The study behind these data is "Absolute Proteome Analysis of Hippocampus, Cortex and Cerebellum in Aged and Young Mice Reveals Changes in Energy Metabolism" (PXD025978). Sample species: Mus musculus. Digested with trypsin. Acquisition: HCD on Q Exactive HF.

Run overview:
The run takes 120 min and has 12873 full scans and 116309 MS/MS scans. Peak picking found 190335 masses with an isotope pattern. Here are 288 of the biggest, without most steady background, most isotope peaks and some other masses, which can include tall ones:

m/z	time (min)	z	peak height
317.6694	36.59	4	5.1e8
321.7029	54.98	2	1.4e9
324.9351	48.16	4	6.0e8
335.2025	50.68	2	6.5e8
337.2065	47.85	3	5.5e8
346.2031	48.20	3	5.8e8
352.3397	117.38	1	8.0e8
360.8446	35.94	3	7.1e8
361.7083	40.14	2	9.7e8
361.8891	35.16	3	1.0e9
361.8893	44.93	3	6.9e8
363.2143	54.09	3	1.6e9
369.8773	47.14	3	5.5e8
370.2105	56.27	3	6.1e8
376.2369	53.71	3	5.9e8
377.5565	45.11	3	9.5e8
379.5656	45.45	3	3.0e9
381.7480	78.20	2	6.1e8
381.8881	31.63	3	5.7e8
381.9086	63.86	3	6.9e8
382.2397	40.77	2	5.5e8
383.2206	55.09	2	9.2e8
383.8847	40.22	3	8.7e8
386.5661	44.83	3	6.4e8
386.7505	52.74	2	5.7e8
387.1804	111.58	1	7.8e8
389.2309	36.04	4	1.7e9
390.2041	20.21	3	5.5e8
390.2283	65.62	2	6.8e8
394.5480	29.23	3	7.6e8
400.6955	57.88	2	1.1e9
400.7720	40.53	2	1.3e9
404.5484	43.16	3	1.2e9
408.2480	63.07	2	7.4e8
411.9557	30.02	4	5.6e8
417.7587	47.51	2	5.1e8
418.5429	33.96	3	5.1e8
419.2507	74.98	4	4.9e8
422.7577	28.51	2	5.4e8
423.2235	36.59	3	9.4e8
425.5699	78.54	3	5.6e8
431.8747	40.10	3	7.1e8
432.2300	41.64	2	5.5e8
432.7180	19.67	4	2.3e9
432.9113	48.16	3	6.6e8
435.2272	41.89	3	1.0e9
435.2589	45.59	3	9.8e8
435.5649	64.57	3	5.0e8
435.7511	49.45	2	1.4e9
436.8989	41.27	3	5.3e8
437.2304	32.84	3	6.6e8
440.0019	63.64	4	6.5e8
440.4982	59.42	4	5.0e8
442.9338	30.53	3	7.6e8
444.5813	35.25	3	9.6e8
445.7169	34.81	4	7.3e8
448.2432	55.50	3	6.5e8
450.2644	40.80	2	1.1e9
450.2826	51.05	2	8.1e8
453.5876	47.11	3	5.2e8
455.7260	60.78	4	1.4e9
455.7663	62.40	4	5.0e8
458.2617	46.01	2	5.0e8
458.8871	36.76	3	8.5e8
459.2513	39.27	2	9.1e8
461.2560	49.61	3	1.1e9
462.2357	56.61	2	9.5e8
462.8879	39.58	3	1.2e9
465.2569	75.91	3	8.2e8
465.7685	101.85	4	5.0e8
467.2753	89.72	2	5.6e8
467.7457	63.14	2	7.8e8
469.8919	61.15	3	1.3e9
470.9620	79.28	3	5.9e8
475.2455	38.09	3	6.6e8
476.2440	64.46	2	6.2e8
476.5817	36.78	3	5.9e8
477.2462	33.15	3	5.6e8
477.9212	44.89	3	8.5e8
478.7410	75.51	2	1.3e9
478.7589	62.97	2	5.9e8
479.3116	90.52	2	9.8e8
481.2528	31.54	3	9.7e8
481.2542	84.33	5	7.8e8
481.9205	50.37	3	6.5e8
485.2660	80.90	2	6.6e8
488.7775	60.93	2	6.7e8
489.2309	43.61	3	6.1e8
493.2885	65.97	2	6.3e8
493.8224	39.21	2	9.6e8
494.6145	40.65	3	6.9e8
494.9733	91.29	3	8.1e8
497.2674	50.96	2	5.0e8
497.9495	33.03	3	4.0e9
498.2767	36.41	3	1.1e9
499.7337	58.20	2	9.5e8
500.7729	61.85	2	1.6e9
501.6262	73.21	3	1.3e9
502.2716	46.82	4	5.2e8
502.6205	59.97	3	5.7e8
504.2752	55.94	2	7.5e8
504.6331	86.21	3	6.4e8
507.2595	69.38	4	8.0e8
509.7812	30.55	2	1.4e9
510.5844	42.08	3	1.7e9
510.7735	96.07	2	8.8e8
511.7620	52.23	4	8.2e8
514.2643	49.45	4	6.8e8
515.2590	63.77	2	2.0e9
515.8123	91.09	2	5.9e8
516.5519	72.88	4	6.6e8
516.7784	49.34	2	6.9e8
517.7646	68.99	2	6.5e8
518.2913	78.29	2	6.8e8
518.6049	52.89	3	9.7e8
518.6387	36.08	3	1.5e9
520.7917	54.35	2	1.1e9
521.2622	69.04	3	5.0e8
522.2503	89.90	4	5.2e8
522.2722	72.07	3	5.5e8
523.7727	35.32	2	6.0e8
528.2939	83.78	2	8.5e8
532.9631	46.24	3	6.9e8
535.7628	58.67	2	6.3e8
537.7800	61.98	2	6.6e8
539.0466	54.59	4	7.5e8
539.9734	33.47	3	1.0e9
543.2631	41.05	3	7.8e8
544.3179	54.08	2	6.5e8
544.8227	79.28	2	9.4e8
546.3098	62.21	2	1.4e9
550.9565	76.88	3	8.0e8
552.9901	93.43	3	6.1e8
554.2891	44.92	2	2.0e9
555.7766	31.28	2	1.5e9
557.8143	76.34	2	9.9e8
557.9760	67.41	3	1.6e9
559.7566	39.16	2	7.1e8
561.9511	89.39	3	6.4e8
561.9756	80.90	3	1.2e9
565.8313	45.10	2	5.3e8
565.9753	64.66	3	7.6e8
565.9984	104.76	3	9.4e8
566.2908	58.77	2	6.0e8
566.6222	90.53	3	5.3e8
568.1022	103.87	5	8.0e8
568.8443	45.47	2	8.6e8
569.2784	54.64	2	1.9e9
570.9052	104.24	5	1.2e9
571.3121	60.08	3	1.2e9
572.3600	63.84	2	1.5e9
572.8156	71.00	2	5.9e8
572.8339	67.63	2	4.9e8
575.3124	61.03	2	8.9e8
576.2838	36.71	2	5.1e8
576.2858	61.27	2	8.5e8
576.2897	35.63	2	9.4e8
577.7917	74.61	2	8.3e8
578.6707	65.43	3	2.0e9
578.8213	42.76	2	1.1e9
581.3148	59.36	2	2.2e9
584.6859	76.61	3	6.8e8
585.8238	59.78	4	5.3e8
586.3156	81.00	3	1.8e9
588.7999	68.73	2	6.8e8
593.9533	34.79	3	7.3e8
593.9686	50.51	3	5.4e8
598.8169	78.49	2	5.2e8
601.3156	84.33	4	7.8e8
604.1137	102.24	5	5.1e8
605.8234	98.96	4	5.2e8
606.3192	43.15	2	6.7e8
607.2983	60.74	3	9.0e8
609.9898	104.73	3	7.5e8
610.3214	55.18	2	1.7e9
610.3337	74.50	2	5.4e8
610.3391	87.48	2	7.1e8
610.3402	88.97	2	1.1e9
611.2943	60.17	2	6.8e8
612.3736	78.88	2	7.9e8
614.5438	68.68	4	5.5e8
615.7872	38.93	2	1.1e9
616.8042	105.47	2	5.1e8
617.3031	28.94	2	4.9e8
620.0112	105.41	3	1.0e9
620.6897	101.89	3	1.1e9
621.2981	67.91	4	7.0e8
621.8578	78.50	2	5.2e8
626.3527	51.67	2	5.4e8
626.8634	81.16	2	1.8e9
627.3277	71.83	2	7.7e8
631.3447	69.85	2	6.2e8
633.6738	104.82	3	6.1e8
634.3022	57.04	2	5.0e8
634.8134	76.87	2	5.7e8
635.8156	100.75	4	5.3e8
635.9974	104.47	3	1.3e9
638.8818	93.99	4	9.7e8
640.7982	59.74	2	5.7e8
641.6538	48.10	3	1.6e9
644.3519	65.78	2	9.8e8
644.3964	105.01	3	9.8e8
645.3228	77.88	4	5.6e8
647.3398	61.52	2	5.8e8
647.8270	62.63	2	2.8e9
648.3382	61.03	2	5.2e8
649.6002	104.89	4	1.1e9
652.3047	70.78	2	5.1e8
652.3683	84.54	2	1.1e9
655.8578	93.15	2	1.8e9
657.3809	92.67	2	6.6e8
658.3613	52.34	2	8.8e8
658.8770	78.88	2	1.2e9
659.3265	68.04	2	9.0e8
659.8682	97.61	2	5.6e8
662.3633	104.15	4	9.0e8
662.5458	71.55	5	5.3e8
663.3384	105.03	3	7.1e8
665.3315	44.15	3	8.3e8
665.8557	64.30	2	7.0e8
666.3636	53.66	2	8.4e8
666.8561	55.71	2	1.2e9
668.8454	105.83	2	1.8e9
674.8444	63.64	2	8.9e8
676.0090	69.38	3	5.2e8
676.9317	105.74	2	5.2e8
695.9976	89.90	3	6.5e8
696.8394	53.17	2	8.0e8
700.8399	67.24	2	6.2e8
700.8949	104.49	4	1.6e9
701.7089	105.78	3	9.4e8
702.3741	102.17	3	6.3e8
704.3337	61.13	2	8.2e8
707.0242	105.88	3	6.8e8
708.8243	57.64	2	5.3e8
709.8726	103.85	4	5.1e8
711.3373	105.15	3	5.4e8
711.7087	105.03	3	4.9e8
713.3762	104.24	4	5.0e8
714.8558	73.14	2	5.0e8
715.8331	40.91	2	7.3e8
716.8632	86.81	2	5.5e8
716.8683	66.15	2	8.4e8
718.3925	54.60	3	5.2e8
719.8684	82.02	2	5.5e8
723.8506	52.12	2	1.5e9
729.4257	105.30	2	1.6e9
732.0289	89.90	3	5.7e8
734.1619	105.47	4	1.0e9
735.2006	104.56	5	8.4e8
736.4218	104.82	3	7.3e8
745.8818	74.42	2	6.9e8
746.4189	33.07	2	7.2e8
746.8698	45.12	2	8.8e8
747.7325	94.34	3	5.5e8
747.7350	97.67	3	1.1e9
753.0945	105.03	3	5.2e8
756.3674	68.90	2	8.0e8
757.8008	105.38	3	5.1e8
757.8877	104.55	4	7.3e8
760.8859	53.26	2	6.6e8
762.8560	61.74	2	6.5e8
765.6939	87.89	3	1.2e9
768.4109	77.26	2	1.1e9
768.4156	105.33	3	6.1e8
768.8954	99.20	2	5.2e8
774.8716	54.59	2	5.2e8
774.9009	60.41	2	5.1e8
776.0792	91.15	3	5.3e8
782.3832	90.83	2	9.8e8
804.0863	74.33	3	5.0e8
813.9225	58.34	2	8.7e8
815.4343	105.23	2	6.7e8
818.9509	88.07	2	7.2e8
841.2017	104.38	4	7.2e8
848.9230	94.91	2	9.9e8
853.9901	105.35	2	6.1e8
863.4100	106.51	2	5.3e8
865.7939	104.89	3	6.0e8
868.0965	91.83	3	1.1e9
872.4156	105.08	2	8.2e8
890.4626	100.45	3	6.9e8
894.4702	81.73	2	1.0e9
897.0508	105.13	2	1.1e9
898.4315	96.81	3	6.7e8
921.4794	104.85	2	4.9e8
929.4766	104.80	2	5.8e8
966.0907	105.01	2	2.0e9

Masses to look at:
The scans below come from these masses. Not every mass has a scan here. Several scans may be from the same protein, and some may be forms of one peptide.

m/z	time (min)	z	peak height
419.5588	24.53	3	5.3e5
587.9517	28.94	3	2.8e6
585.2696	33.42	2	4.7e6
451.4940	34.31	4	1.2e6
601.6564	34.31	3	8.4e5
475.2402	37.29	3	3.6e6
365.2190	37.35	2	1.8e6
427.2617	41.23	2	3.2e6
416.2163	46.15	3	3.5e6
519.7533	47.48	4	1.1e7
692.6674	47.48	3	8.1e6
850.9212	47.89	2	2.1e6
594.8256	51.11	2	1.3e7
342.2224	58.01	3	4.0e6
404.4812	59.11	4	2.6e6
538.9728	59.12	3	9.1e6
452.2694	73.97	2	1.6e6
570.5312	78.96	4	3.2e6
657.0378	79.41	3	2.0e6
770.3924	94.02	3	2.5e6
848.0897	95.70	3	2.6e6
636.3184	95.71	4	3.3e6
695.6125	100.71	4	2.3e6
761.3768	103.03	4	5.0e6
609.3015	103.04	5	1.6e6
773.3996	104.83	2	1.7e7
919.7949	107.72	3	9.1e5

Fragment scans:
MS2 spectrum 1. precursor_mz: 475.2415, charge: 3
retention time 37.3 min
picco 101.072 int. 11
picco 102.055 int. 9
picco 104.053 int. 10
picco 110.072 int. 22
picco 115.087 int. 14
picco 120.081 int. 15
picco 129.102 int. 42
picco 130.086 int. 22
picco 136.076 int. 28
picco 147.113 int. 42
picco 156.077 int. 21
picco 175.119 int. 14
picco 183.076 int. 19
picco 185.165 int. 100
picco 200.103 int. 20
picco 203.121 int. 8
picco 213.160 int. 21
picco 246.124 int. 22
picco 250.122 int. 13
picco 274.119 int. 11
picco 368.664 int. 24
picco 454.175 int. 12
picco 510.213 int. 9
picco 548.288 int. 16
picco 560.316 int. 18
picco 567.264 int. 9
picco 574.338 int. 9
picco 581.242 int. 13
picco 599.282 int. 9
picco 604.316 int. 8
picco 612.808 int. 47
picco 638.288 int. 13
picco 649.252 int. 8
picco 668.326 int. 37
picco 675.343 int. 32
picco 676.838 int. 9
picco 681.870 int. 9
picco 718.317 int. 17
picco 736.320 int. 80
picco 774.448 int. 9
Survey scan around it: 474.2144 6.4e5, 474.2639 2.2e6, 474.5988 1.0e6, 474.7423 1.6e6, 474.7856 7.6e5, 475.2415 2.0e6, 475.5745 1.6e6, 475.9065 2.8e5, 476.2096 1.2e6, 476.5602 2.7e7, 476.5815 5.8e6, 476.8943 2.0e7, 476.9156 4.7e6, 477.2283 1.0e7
Peaks accounted for:
* 147.11 = y1
* 250.12 = y2
* 454.18 = y4
* 567.26 = y5
* 548.29 = y10^2+
* 612.81 = y11^2+
* 676.84 = y12^2+
* 200.10 = b2
* 129.10 = y1-18
* 130.09 = y1-17
* 668.33 = y12-17^2+
* 183.08 = b2-17
* 101.07 = Q immonium
* 102.06 = E immonium
Peptide candidates:
1. AQETRTVALCTCK (99%)
From: CDGSH iron-sulfur domain-containing protein 3, mitochondrial (Cisd3, B1AR13)

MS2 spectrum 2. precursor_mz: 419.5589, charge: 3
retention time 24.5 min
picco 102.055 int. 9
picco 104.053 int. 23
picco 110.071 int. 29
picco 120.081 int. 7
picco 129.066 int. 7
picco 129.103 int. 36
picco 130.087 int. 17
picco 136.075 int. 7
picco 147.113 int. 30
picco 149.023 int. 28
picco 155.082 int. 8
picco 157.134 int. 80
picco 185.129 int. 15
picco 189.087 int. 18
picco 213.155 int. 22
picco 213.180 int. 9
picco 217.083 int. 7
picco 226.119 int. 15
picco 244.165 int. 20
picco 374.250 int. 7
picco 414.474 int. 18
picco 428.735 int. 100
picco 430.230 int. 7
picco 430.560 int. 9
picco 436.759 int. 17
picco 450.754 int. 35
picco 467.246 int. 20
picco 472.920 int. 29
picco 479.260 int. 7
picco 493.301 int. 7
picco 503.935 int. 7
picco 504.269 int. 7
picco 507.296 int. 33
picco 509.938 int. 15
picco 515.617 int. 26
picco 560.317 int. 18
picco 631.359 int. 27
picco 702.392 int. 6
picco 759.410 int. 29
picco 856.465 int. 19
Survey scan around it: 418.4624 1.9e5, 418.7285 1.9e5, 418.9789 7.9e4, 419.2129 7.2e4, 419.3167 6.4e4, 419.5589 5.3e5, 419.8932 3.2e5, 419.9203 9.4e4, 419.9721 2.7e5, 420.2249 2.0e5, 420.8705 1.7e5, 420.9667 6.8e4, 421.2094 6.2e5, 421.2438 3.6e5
Peaks accounted for:
* 147.11 = y1
* 374.25 = y3
* 560.32 = y5
* 631.36 = y6
* 702.39 = y7
* 759.41 = y8
* 856.47 = y9
* 428.74 = y9^2+
* 479.26 = y10^2+
* 185.13 = b2
* 129.10 = y1-18
* 130.09 = y1-17
* 157.13 = a2
* 129.07 = internal GA
* 155.08 = internal PG
* 189.09 = internal DT-28
* 217.08 = internal DT
* 226.12 = internal PGA
* 102.06 = E immonium
Peptide candidates:
1. ALDTPGAAGEARK (99%)
From: Probable cysteine--tRNA ligase, mitochondrial (Cars2, Q8BYM8)

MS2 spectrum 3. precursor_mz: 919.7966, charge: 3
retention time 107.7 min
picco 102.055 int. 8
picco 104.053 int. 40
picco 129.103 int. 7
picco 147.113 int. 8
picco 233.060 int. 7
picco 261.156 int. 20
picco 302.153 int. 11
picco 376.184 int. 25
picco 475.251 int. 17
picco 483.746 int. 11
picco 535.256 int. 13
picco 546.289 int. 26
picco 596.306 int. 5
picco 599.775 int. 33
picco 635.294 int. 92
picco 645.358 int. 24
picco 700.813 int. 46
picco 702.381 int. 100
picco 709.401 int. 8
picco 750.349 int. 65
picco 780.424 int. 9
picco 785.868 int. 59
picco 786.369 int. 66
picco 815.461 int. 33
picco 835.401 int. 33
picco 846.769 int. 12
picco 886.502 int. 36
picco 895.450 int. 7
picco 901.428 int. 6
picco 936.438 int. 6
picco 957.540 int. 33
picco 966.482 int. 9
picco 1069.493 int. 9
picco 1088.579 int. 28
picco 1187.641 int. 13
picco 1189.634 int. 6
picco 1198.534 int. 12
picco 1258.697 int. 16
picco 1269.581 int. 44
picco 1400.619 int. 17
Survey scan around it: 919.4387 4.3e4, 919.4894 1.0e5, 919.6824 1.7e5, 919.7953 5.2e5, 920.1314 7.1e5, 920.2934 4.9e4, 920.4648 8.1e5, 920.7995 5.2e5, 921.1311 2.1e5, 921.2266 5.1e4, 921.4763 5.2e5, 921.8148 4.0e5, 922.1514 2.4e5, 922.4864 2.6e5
Peaks accounted for:
* 147.11 = y1
* 261.16 = y3
* 376.18 = y4
* 475.25 = y5
* 546.29 = y6
* 645.36 = y7
* 702.38 = y8
* 815.46 = y9
* 886.50 = y10
* 957.54 = y11
* 1088.58 = y12
* 1187.64 = y13
* 1258.70 = y14
* 596.31 = b7
* 780.42 = b9
* 895.45 = b10
* 966.48 = b11
* 1069.49 = b12
* 1198.53 = b13
* 1269.58 = b14
* 1400.62 = b15
* 129.10 = y1-18
* 233.06 = internal CE
* 302.15 = internal AMV
* 102.06 = E immonium
* 104.05 = M immonium
Peptide candidates:
1. LPGEGAALADACEAMVAVMAALGVAVDGGK (55%)
2. PLGEGAALADACEAMVAVMAALGVAVDGGK (45%)
These differ by one swap of neighbours.
From: Phosphoribosylformylglycinamidine synthase (Pfas, Q5SUR0), if the peptide is right

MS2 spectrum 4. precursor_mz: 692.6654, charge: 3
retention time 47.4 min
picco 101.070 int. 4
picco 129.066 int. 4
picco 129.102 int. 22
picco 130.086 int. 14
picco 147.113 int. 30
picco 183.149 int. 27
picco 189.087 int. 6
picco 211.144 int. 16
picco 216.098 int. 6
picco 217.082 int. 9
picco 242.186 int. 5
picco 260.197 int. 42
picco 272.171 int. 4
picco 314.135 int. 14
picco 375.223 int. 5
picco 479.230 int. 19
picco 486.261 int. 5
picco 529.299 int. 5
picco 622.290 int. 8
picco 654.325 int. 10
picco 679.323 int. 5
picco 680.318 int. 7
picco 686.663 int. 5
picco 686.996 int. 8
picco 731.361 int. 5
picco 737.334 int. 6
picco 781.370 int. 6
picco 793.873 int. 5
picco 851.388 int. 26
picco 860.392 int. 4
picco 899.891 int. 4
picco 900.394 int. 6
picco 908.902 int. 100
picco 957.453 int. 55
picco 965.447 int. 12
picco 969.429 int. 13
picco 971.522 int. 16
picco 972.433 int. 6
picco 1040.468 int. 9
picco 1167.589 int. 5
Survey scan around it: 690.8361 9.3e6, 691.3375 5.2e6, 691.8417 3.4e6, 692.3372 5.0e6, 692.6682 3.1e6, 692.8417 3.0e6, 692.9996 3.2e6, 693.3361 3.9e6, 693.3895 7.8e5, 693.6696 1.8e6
Peaks accounted for:
* 147.11 = y1
* 260.20 = y2
* 375.22 = y3
* 654.33 = y16^3+
* 217.08 = b2
* 972.43 = b8
* 622.29 = b10^2+
* 737.33 = b12^2+
* 793.87 = b13^2+
* 851.39 = b14^2+
* 908.90 = b15^2+
* 965.45 = b16^2+
* 129.10 = y1-18
* 130.09 = y1-17
* 242.19 = y2-18
* 899.89 = b15-18^2+
* 900.39 = b15-17^2+
* 189.09 = a2
* 686.66 = p-18^3+
* 687.00 = p-17^3+
* 101.07 = Q immonium
Peptide candidates:
1. DTQDRLQDRDTEIDDLK (99%)
From: Syntaphilin (Snph, Q80U23)
Probable second peptide in the scan: GASQAGMTGYGMPR (2+, m/z 692.31): b2 129.07, b3 216.10, y2 272.17, y6 680.32, y7 781.37, y9 969.43, y10 1040.47

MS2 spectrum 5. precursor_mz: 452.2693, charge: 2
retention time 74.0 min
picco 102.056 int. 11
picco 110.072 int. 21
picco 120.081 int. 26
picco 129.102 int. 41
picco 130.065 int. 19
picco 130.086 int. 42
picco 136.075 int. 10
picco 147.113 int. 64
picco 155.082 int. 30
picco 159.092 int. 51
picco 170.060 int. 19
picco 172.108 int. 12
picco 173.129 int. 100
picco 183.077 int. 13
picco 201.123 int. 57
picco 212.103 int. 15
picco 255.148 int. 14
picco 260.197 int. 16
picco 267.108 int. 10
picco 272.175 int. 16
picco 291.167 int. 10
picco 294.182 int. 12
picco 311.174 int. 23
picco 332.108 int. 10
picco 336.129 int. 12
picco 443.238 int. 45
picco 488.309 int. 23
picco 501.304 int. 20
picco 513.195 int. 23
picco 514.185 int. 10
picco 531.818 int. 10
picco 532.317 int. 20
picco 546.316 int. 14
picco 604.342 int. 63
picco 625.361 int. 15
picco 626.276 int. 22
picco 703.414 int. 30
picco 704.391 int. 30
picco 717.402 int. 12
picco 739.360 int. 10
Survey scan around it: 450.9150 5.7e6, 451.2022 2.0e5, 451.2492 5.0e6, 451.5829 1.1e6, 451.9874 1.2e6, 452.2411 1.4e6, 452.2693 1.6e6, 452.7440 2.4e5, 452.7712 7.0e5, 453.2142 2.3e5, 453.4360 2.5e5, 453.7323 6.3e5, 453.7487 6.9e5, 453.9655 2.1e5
Peaks accounted for:
* 147.11 = y1
* 294.18 = y2
* 604.34 = y5
* 703.41 = y6
* 201.12 = b2
* 129.10 = y1-18
* 130.09 = y1-17
* 173.13 = a2
* 311.17 = internal VPN
* 120.08 = F immonium
Peptide candidates:
1. SIVPNVFK (95%)
From: Ubiquitin carboxyl-terminal hydrolase 11 (Usp11, Q99K46)

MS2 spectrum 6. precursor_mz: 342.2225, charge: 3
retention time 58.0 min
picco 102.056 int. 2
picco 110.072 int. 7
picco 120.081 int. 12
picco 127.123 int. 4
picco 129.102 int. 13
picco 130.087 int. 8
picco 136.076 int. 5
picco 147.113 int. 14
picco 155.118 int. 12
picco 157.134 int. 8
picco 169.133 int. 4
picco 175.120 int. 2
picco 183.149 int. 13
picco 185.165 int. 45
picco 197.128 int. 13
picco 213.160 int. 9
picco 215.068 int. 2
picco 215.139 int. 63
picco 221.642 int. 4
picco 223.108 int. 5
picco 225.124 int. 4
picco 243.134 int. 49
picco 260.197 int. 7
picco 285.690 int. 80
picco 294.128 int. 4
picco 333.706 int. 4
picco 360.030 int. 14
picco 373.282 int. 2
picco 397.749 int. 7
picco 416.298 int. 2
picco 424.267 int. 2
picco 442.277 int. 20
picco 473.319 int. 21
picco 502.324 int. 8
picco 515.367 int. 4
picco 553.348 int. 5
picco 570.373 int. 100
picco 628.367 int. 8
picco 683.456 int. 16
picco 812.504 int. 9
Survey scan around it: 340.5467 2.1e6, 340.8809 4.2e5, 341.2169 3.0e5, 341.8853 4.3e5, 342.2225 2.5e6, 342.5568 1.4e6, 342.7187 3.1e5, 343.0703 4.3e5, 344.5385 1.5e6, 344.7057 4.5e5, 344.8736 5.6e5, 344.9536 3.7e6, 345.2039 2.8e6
Peaks accounted for:
* 147.11 = y1
* 416.30 = y3
* 473.32 = y4
* 570.37 = y5
* 285.69 = y5^2+
* 683.46 = y6
* 812.50 = y7
* 213.16 = b2
* 129.10 = y1-18
* 130.09 = y1-17
* 553.35 = y5-17
* 397.75 = y7-18^2+
* 185.17 = a2
* 215.14 = internal IE-28
* 225.12 = internal IE-18
* 243.13 = internal IE
* 424.27 = internal PGIR
* 102.06 = E immonium
Peptide candidates:
1. VIELPGIRK (98%)
From: Ubiquitin carboxyl-terminal hydrolase 11 (Usp11, Q99K46)

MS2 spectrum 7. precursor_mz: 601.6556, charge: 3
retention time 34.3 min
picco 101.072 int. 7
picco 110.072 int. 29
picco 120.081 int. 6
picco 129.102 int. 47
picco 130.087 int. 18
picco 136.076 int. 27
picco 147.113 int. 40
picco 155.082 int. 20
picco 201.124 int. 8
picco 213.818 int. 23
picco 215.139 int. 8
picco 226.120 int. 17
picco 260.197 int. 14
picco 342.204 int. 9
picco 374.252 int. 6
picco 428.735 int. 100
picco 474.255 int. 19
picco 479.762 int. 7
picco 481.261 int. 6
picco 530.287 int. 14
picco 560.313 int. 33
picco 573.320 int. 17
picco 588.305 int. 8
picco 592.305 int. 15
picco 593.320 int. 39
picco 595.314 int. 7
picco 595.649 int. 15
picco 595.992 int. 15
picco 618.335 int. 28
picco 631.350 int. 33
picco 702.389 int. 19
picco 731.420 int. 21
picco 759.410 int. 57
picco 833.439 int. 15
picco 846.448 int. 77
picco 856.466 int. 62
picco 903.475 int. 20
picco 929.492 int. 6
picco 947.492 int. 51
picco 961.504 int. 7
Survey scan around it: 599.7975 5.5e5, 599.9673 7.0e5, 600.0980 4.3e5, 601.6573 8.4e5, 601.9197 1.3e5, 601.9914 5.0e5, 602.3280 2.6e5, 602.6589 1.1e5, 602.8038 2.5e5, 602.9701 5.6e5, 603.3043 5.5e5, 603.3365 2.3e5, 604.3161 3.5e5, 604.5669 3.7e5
Relative to scan 2, this peptide measures about 546.29 Da heavier. The peaks in common include scan 2's y1, y3, y5, y6, y7, y8, y9 and y9^2+. Moved by the same mass: scan 2's b2 to 731.42 (b6 here).
Peaks accounted for:
* 147.11 = y1
* 374.25 = y3
* 560.31 = y5
* 631.35 = y6
* 702.39 = y7
* 759.41 = y8
* 856.47 = y9
* 428.74 = y9^2+
* 593.32 = y12^2+
* 618.34 = b5
* 731.42 = b6
* 846.45 = b7
* 947.49 = b8
* 474.26 = b8^2+
* 129.10 = y1-18
* 130.09 = y1-17
* 929.49 = b8-18
* 595.65 = p-18^3+
* 155.08 = internal PG
* 226.12 = internal PGA
* 101.07 = Q immonium
* 136.08 = Y immonium
Peptide candidates:
1. VRQYALDTPGAAGEARK (99%)
From: Probable cysteine--tRNA ligase, mitochondrial (Cars2, Q8BYM8)

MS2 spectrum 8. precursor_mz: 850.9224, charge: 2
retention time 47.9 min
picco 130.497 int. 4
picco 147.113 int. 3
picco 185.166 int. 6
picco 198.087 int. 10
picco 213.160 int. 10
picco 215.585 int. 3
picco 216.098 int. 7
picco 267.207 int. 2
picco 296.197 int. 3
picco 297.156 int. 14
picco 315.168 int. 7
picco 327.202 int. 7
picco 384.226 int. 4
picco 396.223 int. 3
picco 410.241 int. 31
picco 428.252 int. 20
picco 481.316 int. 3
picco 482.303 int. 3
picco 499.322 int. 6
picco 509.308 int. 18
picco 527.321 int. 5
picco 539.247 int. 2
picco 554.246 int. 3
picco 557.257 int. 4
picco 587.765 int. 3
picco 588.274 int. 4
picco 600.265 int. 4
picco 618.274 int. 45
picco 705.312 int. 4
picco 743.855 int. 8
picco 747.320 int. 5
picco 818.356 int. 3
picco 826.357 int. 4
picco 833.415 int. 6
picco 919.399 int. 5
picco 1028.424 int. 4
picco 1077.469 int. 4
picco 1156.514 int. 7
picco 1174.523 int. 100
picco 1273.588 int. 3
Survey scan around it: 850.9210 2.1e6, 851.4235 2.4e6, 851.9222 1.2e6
Peaks accounted for:
* 147.11 = y1
* 618.27 = y6
* 747.32 = y7
* 818.36 = y8
* 919.40 = y9
* 1077.47 = y11
* 539.25 = y11^2+
* 1174.52 = y12
* 587.77 = y12^2+
* 1273.59 = y13
* 213.16 = b2
* 327.20 = b3
* 428.25 = b4
* 527.32 = b5
* 600.27 = y6-18
* 1156.51 = y12-18
* 410.24 = b4-18
* 509.31 = b5-18
* 185.17 = a2
* 499.32 = a5
* 198.09 = internal NT-18
* 216.10 = internal NT
* 297.16 = internal VNT-18
* 315.17 = internal VNT
* 557.26 = internal PSATAE
Peptide candidates:
1. LVNTVPSATAEPGDSDK (99%)
From: Probable cysteine--tRNA ligase, mitochondrial (Cars2, Q8BYM8)

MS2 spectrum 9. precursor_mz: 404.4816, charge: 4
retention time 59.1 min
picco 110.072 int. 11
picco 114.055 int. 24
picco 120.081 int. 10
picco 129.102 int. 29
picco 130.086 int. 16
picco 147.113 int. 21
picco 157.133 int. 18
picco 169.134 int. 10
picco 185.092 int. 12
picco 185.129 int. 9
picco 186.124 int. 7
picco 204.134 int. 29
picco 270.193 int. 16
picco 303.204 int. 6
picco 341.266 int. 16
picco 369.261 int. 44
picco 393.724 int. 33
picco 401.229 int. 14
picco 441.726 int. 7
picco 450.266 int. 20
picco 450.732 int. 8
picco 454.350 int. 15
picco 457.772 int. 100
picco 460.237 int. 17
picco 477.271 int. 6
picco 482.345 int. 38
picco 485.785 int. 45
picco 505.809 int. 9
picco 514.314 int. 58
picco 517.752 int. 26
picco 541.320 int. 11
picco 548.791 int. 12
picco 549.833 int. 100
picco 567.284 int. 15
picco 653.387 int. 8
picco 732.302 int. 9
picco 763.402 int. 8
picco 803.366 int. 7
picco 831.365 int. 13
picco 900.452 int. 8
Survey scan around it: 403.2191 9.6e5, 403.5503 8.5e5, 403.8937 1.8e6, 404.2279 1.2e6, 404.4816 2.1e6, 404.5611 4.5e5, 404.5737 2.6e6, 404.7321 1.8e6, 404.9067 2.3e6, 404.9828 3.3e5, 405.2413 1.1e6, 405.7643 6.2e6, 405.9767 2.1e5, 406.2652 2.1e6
Peaks accounted for:
* 147.11 = y1
* 204.13 = y2
* 303.20 = y3
* 460.24 = y8^2+
* 517.75 = y9^2+
* 567.28 = y10^2+
* 270.19 = b2
* 369.26 = b3
* 482.35 = b4
* 129.10 = y1-18
* 130.09 = y1-17
* 186.12 = y2-18
* 341.27 = a3
* 454.35 = a4
Peptide candidates:
1. RIVLVDDRECLVGK (99%)
From: Phosphoribosylformylglycinamidine synthase (Pfas, Q5SUR0)

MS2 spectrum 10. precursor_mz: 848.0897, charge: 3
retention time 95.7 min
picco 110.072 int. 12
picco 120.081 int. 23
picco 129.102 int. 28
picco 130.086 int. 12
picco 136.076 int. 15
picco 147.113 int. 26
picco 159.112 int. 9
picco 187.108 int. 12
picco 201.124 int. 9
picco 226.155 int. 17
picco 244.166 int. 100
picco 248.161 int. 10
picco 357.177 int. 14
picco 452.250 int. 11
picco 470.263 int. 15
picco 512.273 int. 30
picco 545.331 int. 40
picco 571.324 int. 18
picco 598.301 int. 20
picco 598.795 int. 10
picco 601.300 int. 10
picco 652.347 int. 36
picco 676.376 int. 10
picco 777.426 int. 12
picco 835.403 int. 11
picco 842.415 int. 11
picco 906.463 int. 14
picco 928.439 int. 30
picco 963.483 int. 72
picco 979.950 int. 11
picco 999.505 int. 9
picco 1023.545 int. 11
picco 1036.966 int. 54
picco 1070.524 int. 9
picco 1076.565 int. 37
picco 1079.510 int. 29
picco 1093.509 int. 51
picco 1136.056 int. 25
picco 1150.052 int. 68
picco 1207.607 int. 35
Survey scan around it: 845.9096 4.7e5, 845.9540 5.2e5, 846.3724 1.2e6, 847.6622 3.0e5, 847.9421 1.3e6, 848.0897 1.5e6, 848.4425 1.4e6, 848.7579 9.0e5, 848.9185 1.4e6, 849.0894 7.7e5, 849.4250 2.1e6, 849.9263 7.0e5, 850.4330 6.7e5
Peaks accounted for:
* 147.11 = y1
* 244.17 = y2
* 1023.55 = b8
* 512.27 = b8^2+
* 598.30 = b10^2+
* 835.40 = b14^2+
* 928.44 = b16^2+
* 979.95 = b17^2+
* 1036.97 = b18^2+
* 1093.51 = b19^2+
* 1150.05 = b20^2+
* 129.10 = y1-18
* 130.09 = y1-17
* 226.16 = y2-18
* 601.30 = y11-17^2+
* 777.43 = b6-18
* 842.42 = p-17^3+
* 120.08 = F immonium
Peptide candidates:
1. FSTRRFLDGDEMTLADCNLLPK (90%)
From: Chloride intracellular channel protein 4 (Clic4, Q9QYB1)

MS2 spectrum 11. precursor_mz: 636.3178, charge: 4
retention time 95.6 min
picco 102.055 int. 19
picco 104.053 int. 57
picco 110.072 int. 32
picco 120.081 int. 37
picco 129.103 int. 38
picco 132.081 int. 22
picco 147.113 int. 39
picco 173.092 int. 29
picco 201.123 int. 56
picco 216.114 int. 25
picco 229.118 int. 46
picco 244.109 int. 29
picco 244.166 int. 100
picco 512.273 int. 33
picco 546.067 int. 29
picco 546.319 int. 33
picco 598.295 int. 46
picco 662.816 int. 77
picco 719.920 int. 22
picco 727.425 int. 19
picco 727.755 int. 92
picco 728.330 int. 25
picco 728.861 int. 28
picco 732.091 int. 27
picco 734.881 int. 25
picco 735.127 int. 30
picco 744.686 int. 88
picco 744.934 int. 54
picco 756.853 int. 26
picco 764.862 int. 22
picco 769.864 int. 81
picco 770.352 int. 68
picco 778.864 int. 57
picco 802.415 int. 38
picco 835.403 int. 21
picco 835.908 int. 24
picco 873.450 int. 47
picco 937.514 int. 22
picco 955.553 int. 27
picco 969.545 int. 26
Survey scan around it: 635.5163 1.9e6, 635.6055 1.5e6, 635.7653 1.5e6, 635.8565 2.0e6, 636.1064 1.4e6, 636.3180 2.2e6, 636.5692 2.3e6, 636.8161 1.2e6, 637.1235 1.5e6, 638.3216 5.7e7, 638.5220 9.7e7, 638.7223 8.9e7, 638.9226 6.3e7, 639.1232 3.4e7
The same neutral mass as scan 10, at another charge and at about the same time. The peaks in common include that scan's b8^2+, b10^2+, b14^2+, y1 and y2.
Peaks accounted for:
* 147.11 = y1
* 244.17 = y2
* 802.42 = y7
* 873.45 = y8
* 512.27 = b8^2+
* 598.30 = b10^2+
* 662.82 = b11^2+
* 728.33 = b12^2+
* 778.86 = b13^2+
* 835.40 = b14^2+
* 129.10 = y1-18
* 769.86 = b13-18^2+
* 770.35 = b13-17^2+
* 201.12 = internal LD-28
* 229.12 = internal LD
* 102.06 = E immonium
* 104.05 = M immonium
* 120.08 = F immonium
* 835.91 = b14^2+ isotope
Peptide candidates:
1. FSTRRFLDGDEMTLADCNLLPK (90%)
From: Chloride intracellular channel protein 4 (Clic4, Q9QYB1)

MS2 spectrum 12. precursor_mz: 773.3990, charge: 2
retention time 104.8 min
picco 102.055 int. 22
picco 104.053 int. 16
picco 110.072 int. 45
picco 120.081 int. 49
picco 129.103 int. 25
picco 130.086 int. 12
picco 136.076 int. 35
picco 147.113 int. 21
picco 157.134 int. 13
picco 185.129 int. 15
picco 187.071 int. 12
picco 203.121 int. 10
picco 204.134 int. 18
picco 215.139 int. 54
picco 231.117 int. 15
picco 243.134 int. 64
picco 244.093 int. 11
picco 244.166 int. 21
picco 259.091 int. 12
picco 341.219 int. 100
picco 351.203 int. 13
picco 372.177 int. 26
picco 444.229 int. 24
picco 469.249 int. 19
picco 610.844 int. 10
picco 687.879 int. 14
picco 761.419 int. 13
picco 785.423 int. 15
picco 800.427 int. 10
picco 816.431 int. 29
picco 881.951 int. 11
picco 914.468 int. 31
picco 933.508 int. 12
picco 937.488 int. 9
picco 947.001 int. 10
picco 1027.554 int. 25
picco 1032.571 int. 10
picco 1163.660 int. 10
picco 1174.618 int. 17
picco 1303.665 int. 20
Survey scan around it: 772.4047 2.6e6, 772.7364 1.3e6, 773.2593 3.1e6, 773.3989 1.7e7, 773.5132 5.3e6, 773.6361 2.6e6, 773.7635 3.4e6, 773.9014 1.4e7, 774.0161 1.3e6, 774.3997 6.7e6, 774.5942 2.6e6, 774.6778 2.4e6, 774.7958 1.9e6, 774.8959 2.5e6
Peaks accounted for:
* 147.11 = y1
* 244.17 = y2
* 341.22 = y3
* 444.23 = y4
* 785.42 = y7
* 914.47 = y8
* 1027.55 = y9
* 1174.62 = y10
* 1303.67 = y11
* 243.13 = b2
* 372.18 = b3
* 129.10 = y1-18
* 130.09 = y1-17
* 215.14 = a2
* 259.09 = internal EE
* 102.06 = E immonium
* 120.08 = F immonium
Peptide candidates:
1. IEEFLEEVLCPPK (99%)
From: Chloride intracellular channel protein 4 (Clic4, Q9QYB1)

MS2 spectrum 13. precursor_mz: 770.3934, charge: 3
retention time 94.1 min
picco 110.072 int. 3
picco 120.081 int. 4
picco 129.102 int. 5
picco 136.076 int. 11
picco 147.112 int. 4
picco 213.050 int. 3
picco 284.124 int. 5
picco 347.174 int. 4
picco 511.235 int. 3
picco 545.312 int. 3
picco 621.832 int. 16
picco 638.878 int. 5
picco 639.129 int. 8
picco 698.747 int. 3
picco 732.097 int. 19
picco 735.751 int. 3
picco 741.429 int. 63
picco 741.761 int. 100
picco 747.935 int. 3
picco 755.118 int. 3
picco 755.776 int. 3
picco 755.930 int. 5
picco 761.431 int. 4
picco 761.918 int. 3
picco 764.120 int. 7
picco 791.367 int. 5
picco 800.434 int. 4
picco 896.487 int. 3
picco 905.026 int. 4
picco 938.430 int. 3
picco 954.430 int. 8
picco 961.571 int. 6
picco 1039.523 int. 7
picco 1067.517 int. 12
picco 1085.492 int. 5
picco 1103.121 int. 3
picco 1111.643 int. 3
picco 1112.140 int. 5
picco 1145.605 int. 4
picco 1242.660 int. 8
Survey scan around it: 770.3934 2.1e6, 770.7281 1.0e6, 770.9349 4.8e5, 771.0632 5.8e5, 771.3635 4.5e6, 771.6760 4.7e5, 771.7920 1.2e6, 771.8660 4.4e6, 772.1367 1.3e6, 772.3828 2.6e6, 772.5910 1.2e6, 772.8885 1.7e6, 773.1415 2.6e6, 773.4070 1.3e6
Peaks accounted for:
* 147.11 = y1
* 347.17 = y3
* 800.43 = y8
* 1145.61 = y11
* 1242.66 = y12
* 621.83 = y12^2+
* 791.37 = b7
* 954.43 = b8
* 1067.52 = b9
* 129.10 = y1-18
* 1039.52 = a9
* 120.08 = F immonium
* 136.08 = Y immonium
Peptide candidates:
1. ERTGPSYYLPPTFPVASVPCK (90%)
From: Phosphoribosylformylglycinamidine synthase (Pfas, Q5SUR0)

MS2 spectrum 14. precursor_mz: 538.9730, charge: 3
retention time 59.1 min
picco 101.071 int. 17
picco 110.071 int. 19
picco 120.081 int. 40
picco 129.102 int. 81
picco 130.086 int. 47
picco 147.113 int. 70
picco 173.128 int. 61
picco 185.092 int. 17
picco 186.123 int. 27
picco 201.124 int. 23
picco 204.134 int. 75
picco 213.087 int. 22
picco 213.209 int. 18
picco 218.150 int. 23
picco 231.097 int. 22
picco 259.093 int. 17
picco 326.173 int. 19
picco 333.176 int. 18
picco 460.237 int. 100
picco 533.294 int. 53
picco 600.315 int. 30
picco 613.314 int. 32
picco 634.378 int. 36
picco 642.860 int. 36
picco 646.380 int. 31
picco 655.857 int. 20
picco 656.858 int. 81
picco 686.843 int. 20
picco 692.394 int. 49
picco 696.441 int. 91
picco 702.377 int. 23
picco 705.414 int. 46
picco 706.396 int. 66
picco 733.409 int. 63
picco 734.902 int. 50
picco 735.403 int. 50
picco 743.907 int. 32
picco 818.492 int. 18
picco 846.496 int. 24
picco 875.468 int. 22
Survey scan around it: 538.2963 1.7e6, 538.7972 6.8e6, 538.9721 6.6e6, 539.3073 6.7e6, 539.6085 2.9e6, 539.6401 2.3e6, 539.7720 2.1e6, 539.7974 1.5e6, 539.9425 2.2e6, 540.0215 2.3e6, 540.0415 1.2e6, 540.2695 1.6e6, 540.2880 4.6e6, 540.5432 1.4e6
The same neutral mass as scan 9, at another charge and at about the same time. Recurring here: scan 9's y1, y2 and y8^2+.
Peaks accounted for:
* 147.11 = y1
* 204.13 = y2
* 460.24 = y8^2+
* 696.44 = b6
* 600.32 = b10^2+
* 656.86 = b11^2+
* 706.40 = b12^2+
* 734.90 = b13^2+
* 129.10 = y1-18
* 130.09 = y1-17
* 186.12 = y2-18
* 533.29 = p-17^3+
* 735.40 = b13^2+ isotope
Peptide candidates:
1. RIVLVDDRECLVGK (90%)
From: Phosphoribosylformylglycinamidine synthase (Pfas, Q5SUR0)

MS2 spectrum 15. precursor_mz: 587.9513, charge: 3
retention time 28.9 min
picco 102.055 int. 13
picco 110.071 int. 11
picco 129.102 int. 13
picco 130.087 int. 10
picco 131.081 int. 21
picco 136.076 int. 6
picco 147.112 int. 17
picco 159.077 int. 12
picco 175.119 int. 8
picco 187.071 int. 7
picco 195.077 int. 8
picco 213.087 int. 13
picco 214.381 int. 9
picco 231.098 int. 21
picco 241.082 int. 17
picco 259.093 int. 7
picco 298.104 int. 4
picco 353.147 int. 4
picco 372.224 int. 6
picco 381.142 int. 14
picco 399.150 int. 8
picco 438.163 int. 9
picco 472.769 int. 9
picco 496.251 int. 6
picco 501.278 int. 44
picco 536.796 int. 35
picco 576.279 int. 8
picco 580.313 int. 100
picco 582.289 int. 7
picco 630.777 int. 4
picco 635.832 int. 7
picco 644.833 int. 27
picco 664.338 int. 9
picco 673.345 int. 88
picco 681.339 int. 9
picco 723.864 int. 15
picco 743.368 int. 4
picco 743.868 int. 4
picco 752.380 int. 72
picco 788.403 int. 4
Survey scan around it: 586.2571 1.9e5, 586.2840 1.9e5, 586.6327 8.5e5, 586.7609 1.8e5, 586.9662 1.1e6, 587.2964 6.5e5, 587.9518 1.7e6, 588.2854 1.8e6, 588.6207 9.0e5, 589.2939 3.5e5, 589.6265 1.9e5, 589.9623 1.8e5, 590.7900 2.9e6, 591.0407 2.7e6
Peaks accounted for:
* 175.12 = y1
* 472.77 = y9^2+
* 501.28 = y10^2+
* 536.80 = y11^2+
* 580.31 = y12^2+
* 644.83 = y13^2+
* 673.35 = y14^2+
* 723.86 = y15^2+
* 752.38 = y16^2+
* 259.09 = b2
* 372.22 = y3-17
* 635.83 = y13-18^2+
* 664.34 = y14-18^2+
* 743.37 = y16-18^2+
* 743.87 = y16-17^2+
* 241.08 = b2-18
* 298.10 = b3-18
* 399.15 = b4-18
* 102.06 = a1
* 231.10 = a2
* 131.08 = internal GT-28
* 159.08 = internal GT
* 187.07 = internal EG
Peptide candidates:
1. EEGTGESAGGSPARSLTR (99%)
From: Syntaphilin (Snph, Q80U23)

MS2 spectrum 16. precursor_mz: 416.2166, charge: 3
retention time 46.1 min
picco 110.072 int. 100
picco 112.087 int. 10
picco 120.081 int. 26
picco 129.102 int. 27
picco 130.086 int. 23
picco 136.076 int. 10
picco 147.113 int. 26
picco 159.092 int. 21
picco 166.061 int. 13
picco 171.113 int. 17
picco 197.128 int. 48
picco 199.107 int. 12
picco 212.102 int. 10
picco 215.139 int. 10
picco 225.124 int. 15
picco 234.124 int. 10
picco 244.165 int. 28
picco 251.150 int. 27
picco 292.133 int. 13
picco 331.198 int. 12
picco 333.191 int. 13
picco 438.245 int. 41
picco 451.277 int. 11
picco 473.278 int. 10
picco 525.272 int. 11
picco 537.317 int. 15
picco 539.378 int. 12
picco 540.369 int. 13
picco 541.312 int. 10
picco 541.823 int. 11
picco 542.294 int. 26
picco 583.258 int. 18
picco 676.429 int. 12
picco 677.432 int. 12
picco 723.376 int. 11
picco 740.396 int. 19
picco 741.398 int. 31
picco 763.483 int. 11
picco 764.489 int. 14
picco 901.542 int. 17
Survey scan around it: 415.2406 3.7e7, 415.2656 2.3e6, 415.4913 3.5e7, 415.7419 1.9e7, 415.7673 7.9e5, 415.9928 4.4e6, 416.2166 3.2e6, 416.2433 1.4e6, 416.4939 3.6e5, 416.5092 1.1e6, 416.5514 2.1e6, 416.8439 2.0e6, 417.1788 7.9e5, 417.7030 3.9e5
Peaks accounted for:
* 147.11 = y1
* 333.19 = y2
* 583.26 = b5
* 292.13 = b5^2+
* 129.10 = y1-18
* 130.09 = y1-17
* 110.07 = H immonium
* 112.09 = R-17 immonium
* 120.08 = F immonium
* 159.09 = W immonium
Peptide candidates:
1. RHSSDFALWK (90%)
From: Probable cysteine--tRNA ligase, mitochondrial (Cars2, Q8BYM8)

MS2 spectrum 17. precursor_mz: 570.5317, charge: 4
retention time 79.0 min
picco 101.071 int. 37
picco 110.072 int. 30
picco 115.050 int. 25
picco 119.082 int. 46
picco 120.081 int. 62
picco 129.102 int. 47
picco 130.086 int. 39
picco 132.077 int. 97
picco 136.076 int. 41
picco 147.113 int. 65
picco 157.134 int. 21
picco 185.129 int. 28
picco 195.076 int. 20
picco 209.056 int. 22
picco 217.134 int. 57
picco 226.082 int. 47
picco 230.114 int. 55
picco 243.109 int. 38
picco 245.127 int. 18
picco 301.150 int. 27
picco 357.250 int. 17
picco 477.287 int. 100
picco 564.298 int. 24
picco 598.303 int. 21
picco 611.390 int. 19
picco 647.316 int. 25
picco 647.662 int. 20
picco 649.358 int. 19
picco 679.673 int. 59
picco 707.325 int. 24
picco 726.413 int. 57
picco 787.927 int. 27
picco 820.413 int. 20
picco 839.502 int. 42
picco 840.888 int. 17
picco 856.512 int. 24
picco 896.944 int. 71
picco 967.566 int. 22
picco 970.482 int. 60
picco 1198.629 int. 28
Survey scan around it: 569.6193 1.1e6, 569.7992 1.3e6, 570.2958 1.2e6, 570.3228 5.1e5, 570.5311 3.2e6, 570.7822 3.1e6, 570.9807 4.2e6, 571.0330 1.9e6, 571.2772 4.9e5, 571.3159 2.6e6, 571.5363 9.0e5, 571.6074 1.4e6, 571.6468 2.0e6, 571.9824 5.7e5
Peaks accounted for:
* 147.11 = y1
* 357.25 = y3
* 787.93 = y14^2+
* 896.94 = y16^2+
* 598.30 = y16^3+
* 970.48 = y17^2+
* 647.32 = y17^3+
* 679.67 = y18^3+
* 243.11 = b2
* 129.10 = y1-18
* 130.09 = y1-17
* 226.08 = b2-17
* 101.07 = Q immonium
* 110.07 = H immonium
* 120.08 = F immonium
Peptide candidates:
1. NQPFCDGSHFFQRTGLSPLK (90%)
From: CDGSH iron-sulfur domain-containing protein 3, mitochondrial (Cisd3, B1AR13)

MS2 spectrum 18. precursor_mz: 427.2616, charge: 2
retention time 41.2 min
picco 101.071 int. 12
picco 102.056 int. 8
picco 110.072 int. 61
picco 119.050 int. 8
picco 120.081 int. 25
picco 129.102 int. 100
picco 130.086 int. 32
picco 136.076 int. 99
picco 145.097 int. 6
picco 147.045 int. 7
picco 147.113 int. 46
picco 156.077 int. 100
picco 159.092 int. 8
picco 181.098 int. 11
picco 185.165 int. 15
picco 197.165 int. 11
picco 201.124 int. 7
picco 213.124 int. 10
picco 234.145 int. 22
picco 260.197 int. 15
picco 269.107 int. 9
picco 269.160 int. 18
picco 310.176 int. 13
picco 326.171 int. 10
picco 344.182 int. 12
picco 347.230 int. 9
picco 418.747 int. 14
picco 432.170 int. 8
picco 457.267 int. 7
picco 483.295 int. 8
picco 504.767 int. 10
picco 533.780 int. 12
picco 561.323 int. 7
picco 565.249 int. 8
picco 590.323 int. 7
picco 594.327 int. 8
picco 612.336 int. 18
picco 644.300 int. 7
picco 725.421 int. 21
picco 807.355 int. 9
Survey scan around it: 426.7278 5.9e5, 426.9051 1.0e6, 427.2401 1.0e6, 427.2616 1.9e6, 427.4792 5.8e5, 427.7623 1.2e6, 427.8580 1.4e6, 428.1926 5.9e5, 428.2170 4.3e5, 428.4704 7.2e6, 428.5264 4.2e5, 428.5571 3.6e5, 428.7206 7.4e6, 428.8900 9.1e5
Peaks accounted for:
* 156.08 = y1
* 269.16 = y2
* 483.30 = y4
* 612.34 = y5
* 725.42 = y6
* 594.33 = y5-18
* 418.75 = p-17^2+
* 326.17 = internal LET-18
* 344.18 = internal LET
* 457.27 = internal LETL
* 102.06 = E immonium
* 110.07 = H immonium
Peptide candidates:
1. KLETLLH (99%)
From: Syntaphilin (Snph, Q80U23)

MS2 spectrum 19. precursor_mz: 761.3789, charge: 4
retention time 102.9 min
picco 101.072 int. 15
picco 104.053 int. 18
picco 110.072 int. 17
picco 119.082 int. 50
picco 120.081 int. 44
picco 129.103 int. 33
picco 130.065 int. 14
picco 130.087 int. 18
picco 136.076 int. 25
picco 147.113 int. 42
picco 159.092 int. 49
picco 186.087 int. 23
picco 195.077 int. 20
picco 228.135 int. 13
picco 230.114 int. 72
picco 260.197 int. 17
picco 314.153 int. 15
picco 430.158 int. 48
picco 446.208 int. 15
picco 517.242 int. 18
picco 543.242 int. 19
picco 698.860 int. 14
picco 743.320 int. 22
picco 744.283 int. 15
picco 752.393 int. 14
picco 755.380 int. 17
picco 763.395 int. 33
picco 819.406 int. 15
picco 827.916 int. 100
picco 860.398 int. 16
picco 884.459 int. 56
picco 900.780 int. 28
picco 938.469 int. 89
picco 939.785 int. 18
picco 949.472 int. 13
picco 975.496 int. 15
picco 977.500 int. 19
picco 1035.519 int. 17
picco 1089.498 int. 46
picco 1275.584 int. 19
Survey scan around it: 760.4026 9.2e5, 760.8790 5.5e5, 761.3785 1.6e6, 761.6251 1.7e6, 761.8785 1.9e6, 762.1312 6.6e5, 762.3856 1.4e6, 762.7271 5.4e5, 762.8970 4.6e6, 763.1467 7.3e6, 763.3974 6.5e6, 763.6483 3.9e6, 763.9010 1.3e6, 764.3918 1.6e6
Peaks accounted for:
* 147.11 = y1
* 260.20 = y2
* 763.40 = y13^2+
* 827.92 = y14^2+
* 884.46 = y15^2+
* 977.50 = y16^2+
* 900.78 = y22^3+
* 938.47 = y23^3+
* 230.11 = b2
* 1089.50 = b9
* 1275.58 = b10
* 129.10 = y1-18
* 130.09 = y1-17
* 819.41 = y14-17^2+
* 101.07 = Q immonium
* 104.05 = M immonium
* 110.07 = H immonium
* 159.09 = W immonium
Peptide candidates:
1. TQLSRMQEDWIEEECHRVEAQLALK (90%)
From: Syntaphilin (Snph, Q80U23)

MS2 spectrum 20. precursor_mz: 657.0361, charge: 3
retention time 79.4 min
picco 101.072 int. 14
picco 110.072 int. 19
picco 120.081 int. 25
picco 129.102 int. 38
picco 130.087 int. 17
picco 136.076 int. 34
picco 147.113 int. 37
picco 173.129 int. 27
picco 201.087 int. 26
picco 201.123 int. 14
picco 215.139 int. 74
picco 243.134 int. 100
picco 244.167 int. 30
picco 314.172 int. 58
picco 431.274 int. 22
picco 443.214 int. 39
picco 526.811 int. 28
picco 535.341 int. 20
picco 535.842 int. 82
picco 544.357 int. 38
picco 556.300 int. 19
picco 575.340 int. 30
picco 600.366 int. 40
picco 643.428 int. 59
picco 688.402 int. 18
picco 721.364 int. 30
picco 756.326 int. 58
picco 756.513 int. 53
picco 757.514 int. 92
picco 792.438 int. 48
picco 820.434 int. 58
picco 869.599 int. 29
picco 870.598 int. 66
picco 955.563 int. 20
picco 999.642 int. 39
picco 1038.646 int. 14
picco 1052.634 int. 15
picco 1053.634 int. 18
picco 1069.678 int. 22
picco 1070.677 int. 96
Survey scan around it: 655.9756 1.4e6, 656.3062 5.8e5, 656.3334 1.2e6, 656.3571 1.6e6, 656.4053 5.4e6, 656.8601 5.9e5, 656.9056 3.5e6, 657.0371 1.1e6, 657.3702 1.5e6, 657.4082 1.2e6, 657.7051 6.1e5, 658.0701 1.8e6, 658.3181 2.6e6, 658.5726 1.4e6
Peaks accounted for:
* 147.11 = y1
* 244.17 = y2
* 688.40 = y6
* 955.56 = y9
* 526.81 = y10^2+
* 575.34 = y11^2+
* 721.36 = b7
* 820.43 = b8
* 556.30 = b11^2+
* 129.10 = y1-18
* 130.09 = y1-17
* 792.44 = a8
* 120.08 = F immonium
* 136.08 = Y immonium
Peptide candidates:
1. ARVSSGYVPPPVATPFVPK (90%)
From: Zyxin (Zyx, Q62523)

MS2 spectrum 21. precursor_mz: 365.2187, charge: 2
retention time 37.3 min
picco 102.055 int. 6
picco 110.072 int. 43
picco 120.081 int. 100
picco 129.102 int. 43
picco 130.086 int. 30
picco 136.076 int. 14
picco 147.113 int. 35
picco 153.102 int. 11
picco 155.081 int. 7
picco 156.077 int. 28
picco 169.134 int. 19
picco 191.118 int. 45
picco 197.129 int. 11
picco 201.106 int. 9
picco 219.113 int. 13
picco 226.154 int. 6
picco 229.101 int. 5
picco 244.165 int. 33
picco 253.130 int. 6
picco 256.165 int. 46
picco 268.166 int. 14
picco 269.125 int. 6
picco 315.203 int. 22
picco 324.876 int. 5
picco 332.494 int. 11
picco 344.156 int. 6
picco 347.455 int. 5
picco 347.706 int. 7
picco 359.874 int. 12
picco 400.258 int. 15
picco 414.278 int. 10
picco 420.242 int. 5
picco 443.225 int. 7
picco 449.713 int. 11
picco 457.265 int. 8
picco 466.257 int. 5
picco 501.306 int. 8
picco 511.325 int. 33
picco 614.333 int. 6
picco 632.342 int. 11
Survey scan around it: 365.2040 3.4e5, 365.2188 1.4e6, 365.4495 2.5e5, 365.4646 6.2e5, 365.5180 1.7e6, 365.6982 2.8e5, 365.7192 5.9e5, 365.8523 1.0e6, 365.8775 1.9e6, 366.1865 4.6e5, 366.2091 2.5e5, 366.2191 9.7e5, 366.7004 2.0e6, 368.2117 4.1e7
Peaks accounted for:
* 147.11 = y1
* 244.17 = y2
* 315.20 = y3
* 511.33 = y5
* 256.17 = y5^2+
* 219.11 = b2
* 129.10 = y1-18
* 130.09 = y1-17
* 226.15 = y2-18
* 191.12 = a2
* 169.13 = internal PV-28
* 197.13 = internal PV
* 268.17 = internal APV
* 120.08 = F immonium
Peptide candidates:
1. FAPVAPK (99%)
From: Zyxin (Zyx, Q62523)

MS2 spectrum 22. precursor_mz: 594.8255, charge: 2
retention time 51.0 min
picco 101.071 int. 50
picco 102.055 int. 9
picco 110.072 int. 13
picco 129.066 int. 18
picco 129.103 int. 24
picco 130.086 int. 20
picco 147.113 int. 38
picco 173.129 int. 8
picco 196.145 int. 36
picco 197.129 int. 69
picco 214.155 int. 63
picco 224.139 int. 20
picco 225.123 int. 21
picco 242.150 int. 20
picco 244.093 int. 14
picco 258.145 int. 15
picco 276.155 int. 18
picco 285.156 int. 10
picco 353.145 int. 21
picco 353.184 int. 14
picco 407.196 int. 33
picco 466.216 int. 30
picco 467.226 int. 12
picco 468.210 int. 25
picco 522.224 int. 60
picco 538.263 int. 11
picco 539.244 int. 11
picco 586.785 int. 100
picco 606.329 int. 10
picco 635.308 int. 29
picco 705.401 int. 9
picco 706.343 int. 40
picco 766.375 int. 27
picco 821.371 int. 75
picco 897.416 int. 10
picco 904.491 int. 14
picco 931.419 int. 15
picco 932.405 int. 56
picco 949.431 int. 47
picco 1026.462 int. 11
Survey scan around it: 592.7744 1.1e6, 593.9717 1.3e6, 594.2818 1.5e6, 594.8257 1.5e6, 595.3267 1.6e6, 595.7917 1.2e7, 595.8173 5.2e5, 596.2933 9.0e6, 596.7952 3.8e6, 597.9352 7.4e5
Peaks accounted for:
* 147.11 = y1
* 606.33 = y6
* 705.40 = y7
* 904.49 = y9
* 285.16 = b3
* 130.09 = y1-17
* 467.23 = b5-17
* 129.10 = a2
* 101.07 = Q immonium
Peptide candidates:
1. VGQAQVCGSVLK (90%)
From: Syntaphilin (Snph, Q80U23)
Probable second peptide in the scan: QIQDAIDMEK (2+, m/z 595.79): b2 242.15, y2 276.16, y3 407.20, y4 522.22, y5 635.31, y6 706.34, y7 821.37, y8 949.43

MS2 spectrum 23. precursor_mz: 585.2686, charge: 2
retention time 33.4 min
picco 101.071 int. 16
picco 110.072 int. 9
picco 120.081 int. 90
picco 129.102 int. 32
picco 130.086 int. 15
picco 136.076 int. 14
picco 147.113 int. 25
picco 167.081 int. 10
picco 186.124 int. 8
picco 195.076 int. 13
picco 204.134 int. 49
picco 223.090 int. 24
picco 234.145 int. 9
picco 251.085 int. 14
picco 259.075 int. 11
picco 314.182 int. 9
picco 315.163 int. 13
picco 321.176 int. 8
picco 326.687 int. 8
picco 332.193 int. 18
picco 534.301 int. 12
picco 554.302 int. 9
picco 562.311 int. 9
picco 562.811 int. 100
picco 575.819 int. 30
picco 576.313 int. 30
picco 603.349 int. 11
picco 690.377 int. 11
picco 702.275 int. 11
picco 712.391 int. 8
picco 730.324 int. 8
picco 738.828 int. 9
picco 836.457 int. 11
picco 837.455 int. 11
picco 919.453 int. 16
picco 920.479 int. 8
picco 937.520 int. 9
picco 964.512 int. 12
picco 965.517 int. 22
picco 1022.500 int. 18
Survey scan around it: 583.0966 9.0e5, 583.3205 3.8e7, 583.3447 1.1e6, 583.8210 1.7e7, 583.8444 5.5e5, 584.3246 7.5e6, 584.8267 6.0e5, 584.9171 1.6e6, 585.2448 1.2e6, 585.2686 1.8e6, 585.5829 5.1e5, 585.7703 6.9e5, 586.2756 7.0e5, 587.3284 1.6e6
Peaks accounted for:
* 147.11 = y1
* 204.13 = y2
* 332.19 = y3
* 603.35 = y6
* 690.38 = y7
* 919.45 = y9
* 251.09 = b2
* 129.10 = y1-18
* 130.09 = y1-17
* 186.12 = y2-18
* 314.18 = y3-18
* 315.16 = y3-17
* 223.09 = a2
* 101.07 = Q immonium
* 120.08 = F immonium
Peptide candidates:
1. FCDNSSAIQGK (99%)
From: Phosphoribosylformylglycinamidine synthase (Pfas, Q5SUR0)

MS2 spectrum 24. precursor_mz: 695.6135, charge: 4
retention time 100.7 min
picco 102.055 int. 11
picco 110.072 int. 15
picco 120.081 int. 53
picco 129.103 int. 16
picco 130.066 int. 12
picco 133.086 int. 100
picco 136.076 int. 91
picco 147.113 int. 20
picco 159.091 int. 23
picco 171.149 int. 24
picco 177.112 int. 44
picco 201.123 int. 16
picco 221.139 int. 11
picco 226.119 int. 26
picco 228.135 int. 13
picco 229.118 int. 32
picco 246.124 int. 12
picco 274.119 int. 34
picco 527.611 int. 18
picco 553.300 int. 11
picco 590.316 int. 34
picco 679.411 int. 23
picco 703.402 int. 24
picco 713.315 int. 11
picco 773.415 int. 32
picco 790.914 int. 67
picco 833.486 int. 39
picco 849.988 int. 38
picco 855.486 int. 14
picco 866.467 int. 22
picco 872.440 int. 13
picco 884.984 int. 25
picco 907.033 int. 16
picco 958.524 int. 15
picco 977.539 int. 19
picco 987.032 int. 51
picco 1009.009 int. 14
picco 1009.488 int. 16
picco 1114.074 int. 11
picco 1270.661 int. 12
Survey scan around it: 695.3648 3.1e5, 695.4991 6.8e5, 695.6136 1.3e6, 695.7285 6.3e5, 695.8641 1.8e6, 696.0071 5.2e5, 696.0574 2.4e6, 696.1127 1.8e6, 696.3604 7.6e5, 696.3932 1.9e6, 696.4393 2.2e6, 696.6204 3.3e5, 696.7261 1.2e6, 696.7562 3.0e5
Peaks accounted for:
* 147.11 = y1
* 855.49 = y7
* 790.91 = y13^2+
* 527.61 = y13^3+
* 872.44 = y14^2+
* 1009.01 = y16^2+
* 1114.07 = y18^2+
* 229.12 = b2
* 553.30 = b5
* 129.10 = y1-18
* 201.12 = a2
* 102.06 = E immonium
* 110.07 = H immonium
* 136.08 = Y immonium
* 159.09 = W immonium
Peptide candidates:
1. VEVPQPLSWYPEELAWHTNLSRK (90%)
From: RNA cytosine C(5)-methyltransferase NSUN2 (Nsun2, Q1HFZ0)

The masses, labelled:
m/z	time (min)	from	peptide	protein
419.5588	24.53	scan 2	ALDTPGAAGEARK	Cars2
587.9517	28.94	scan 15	EEGTGESAGGSPARSLTR	Snph
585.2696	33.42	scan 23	FCDNSSAIQGK	Pfas
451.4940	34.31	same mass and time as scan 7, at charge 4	VRQYALDTPGAAGEARK	Cars2
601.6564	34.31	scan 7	VRQYALDTPGAAGEARK	Cars2
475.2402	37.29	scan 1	AQETRTVALCTCK	Cisd3
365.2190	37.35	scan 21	FAPVAPK	Zyx
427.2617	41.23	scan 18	KLETLLH	Snph
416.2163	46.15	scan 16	RHSSDFALWK	Cars2
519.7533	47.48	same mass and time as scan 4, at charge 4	DTQDRLQDRDTEIDDLK	Snph
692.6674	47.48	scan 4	DTQDRLQDRDTEIDDLK	Snph
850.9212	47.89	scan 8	LVNTVPSATAEPGDSDK	Cars2
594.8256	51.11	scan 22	VGQAQVCGSVLK	Snph
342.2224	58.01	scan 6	VIELPGIRK	Usp11
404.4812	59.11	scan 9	RIVLVDDRECLVGK	Pfas
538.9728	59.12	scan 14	RIVLVDDRECLVGK	Pfas
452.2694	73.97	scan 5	SIVPNVFK	Usp11
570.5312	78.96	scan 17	NQPFCDGSHFFQRTGLSPLK	Cisd3
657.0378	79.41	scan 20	ARVSSGYVPPPVATPFVPK	Zyx
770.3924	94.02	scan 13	ERTGPSYYLPPTFPVASVPCK	Pfas
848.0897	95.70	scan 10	FSTRRFLDGDEMTLADCNLLPK	Clic4
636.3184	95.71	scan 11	FSTRRFLDGDEMTLADCNLLPK	Clic4
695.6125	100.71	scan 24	VEVPQPLSWYPEELAWHTNLSRK	Nsun2
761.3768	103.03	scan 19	TQLSRMQEDWIEEECHRVEAQLALK	Snph
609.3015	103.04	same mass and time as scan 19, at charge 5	TQLSRMQEDWIEEECHRVEAQLALK	Snph
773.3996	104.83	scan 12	IEEFLEEVLCPPK	Clic4
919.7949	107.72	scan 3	LPGEGAALADACEAMVAVMAALGVAVDGGK (uncertain)	Pfas, if the peptide is right

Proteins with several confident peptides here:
- Scans 1 and 17: 2 peptides of CDGSH iron-sulfur domain-containing protein 3, mitochondrial (Cisd3, B1AR13). These scans cover residues 77-96 and 99-111 of its 137 residues.
- Scans 2, 7, 8 and 16: 4 peptides of Probable cysteine--tRNA ligase, mitochondrial (Cars2, Q8BYM8). These scans cover residues 192-218 and 482-498 of its 551 residues.
- Scans 4, 15, 18, 19 and 22: 5 peptides of Syntaphilin (Snph, Q80U23). These scans cover residues 95-136, 176-182, 194-211 and 332-343 of its 495 residues.
- Scans 5 and 6: 2 peptides of Ubiquitin carboxyl-terminal hydrolase 11 (Usp11, Q99K46). These scans cover residues 132-140 and 324-331 of its 921 residues.
- Scans 9, 13, 14 and 23: 3 peptides of Phosphoribosylformylglycinamidine synthase (Pfas, Q5SUR0). These scans cover residues 269-279, 597-610 and 1036-1056 of its 1337 residues. Scan 3 may belong here too.
- Scans 10, 11 and 12: 2 peptides of Chloride intracellular channel protein 4 (Clic4, Q9QYB1). These scans cover residues 91-103 and 173-194 of its 253 residues.
- Scans 20 and 21: 2 peptides of Zyxin (Zyx, Q62523). These scans cover residues 167-185 and 257-263 of its 564 residues.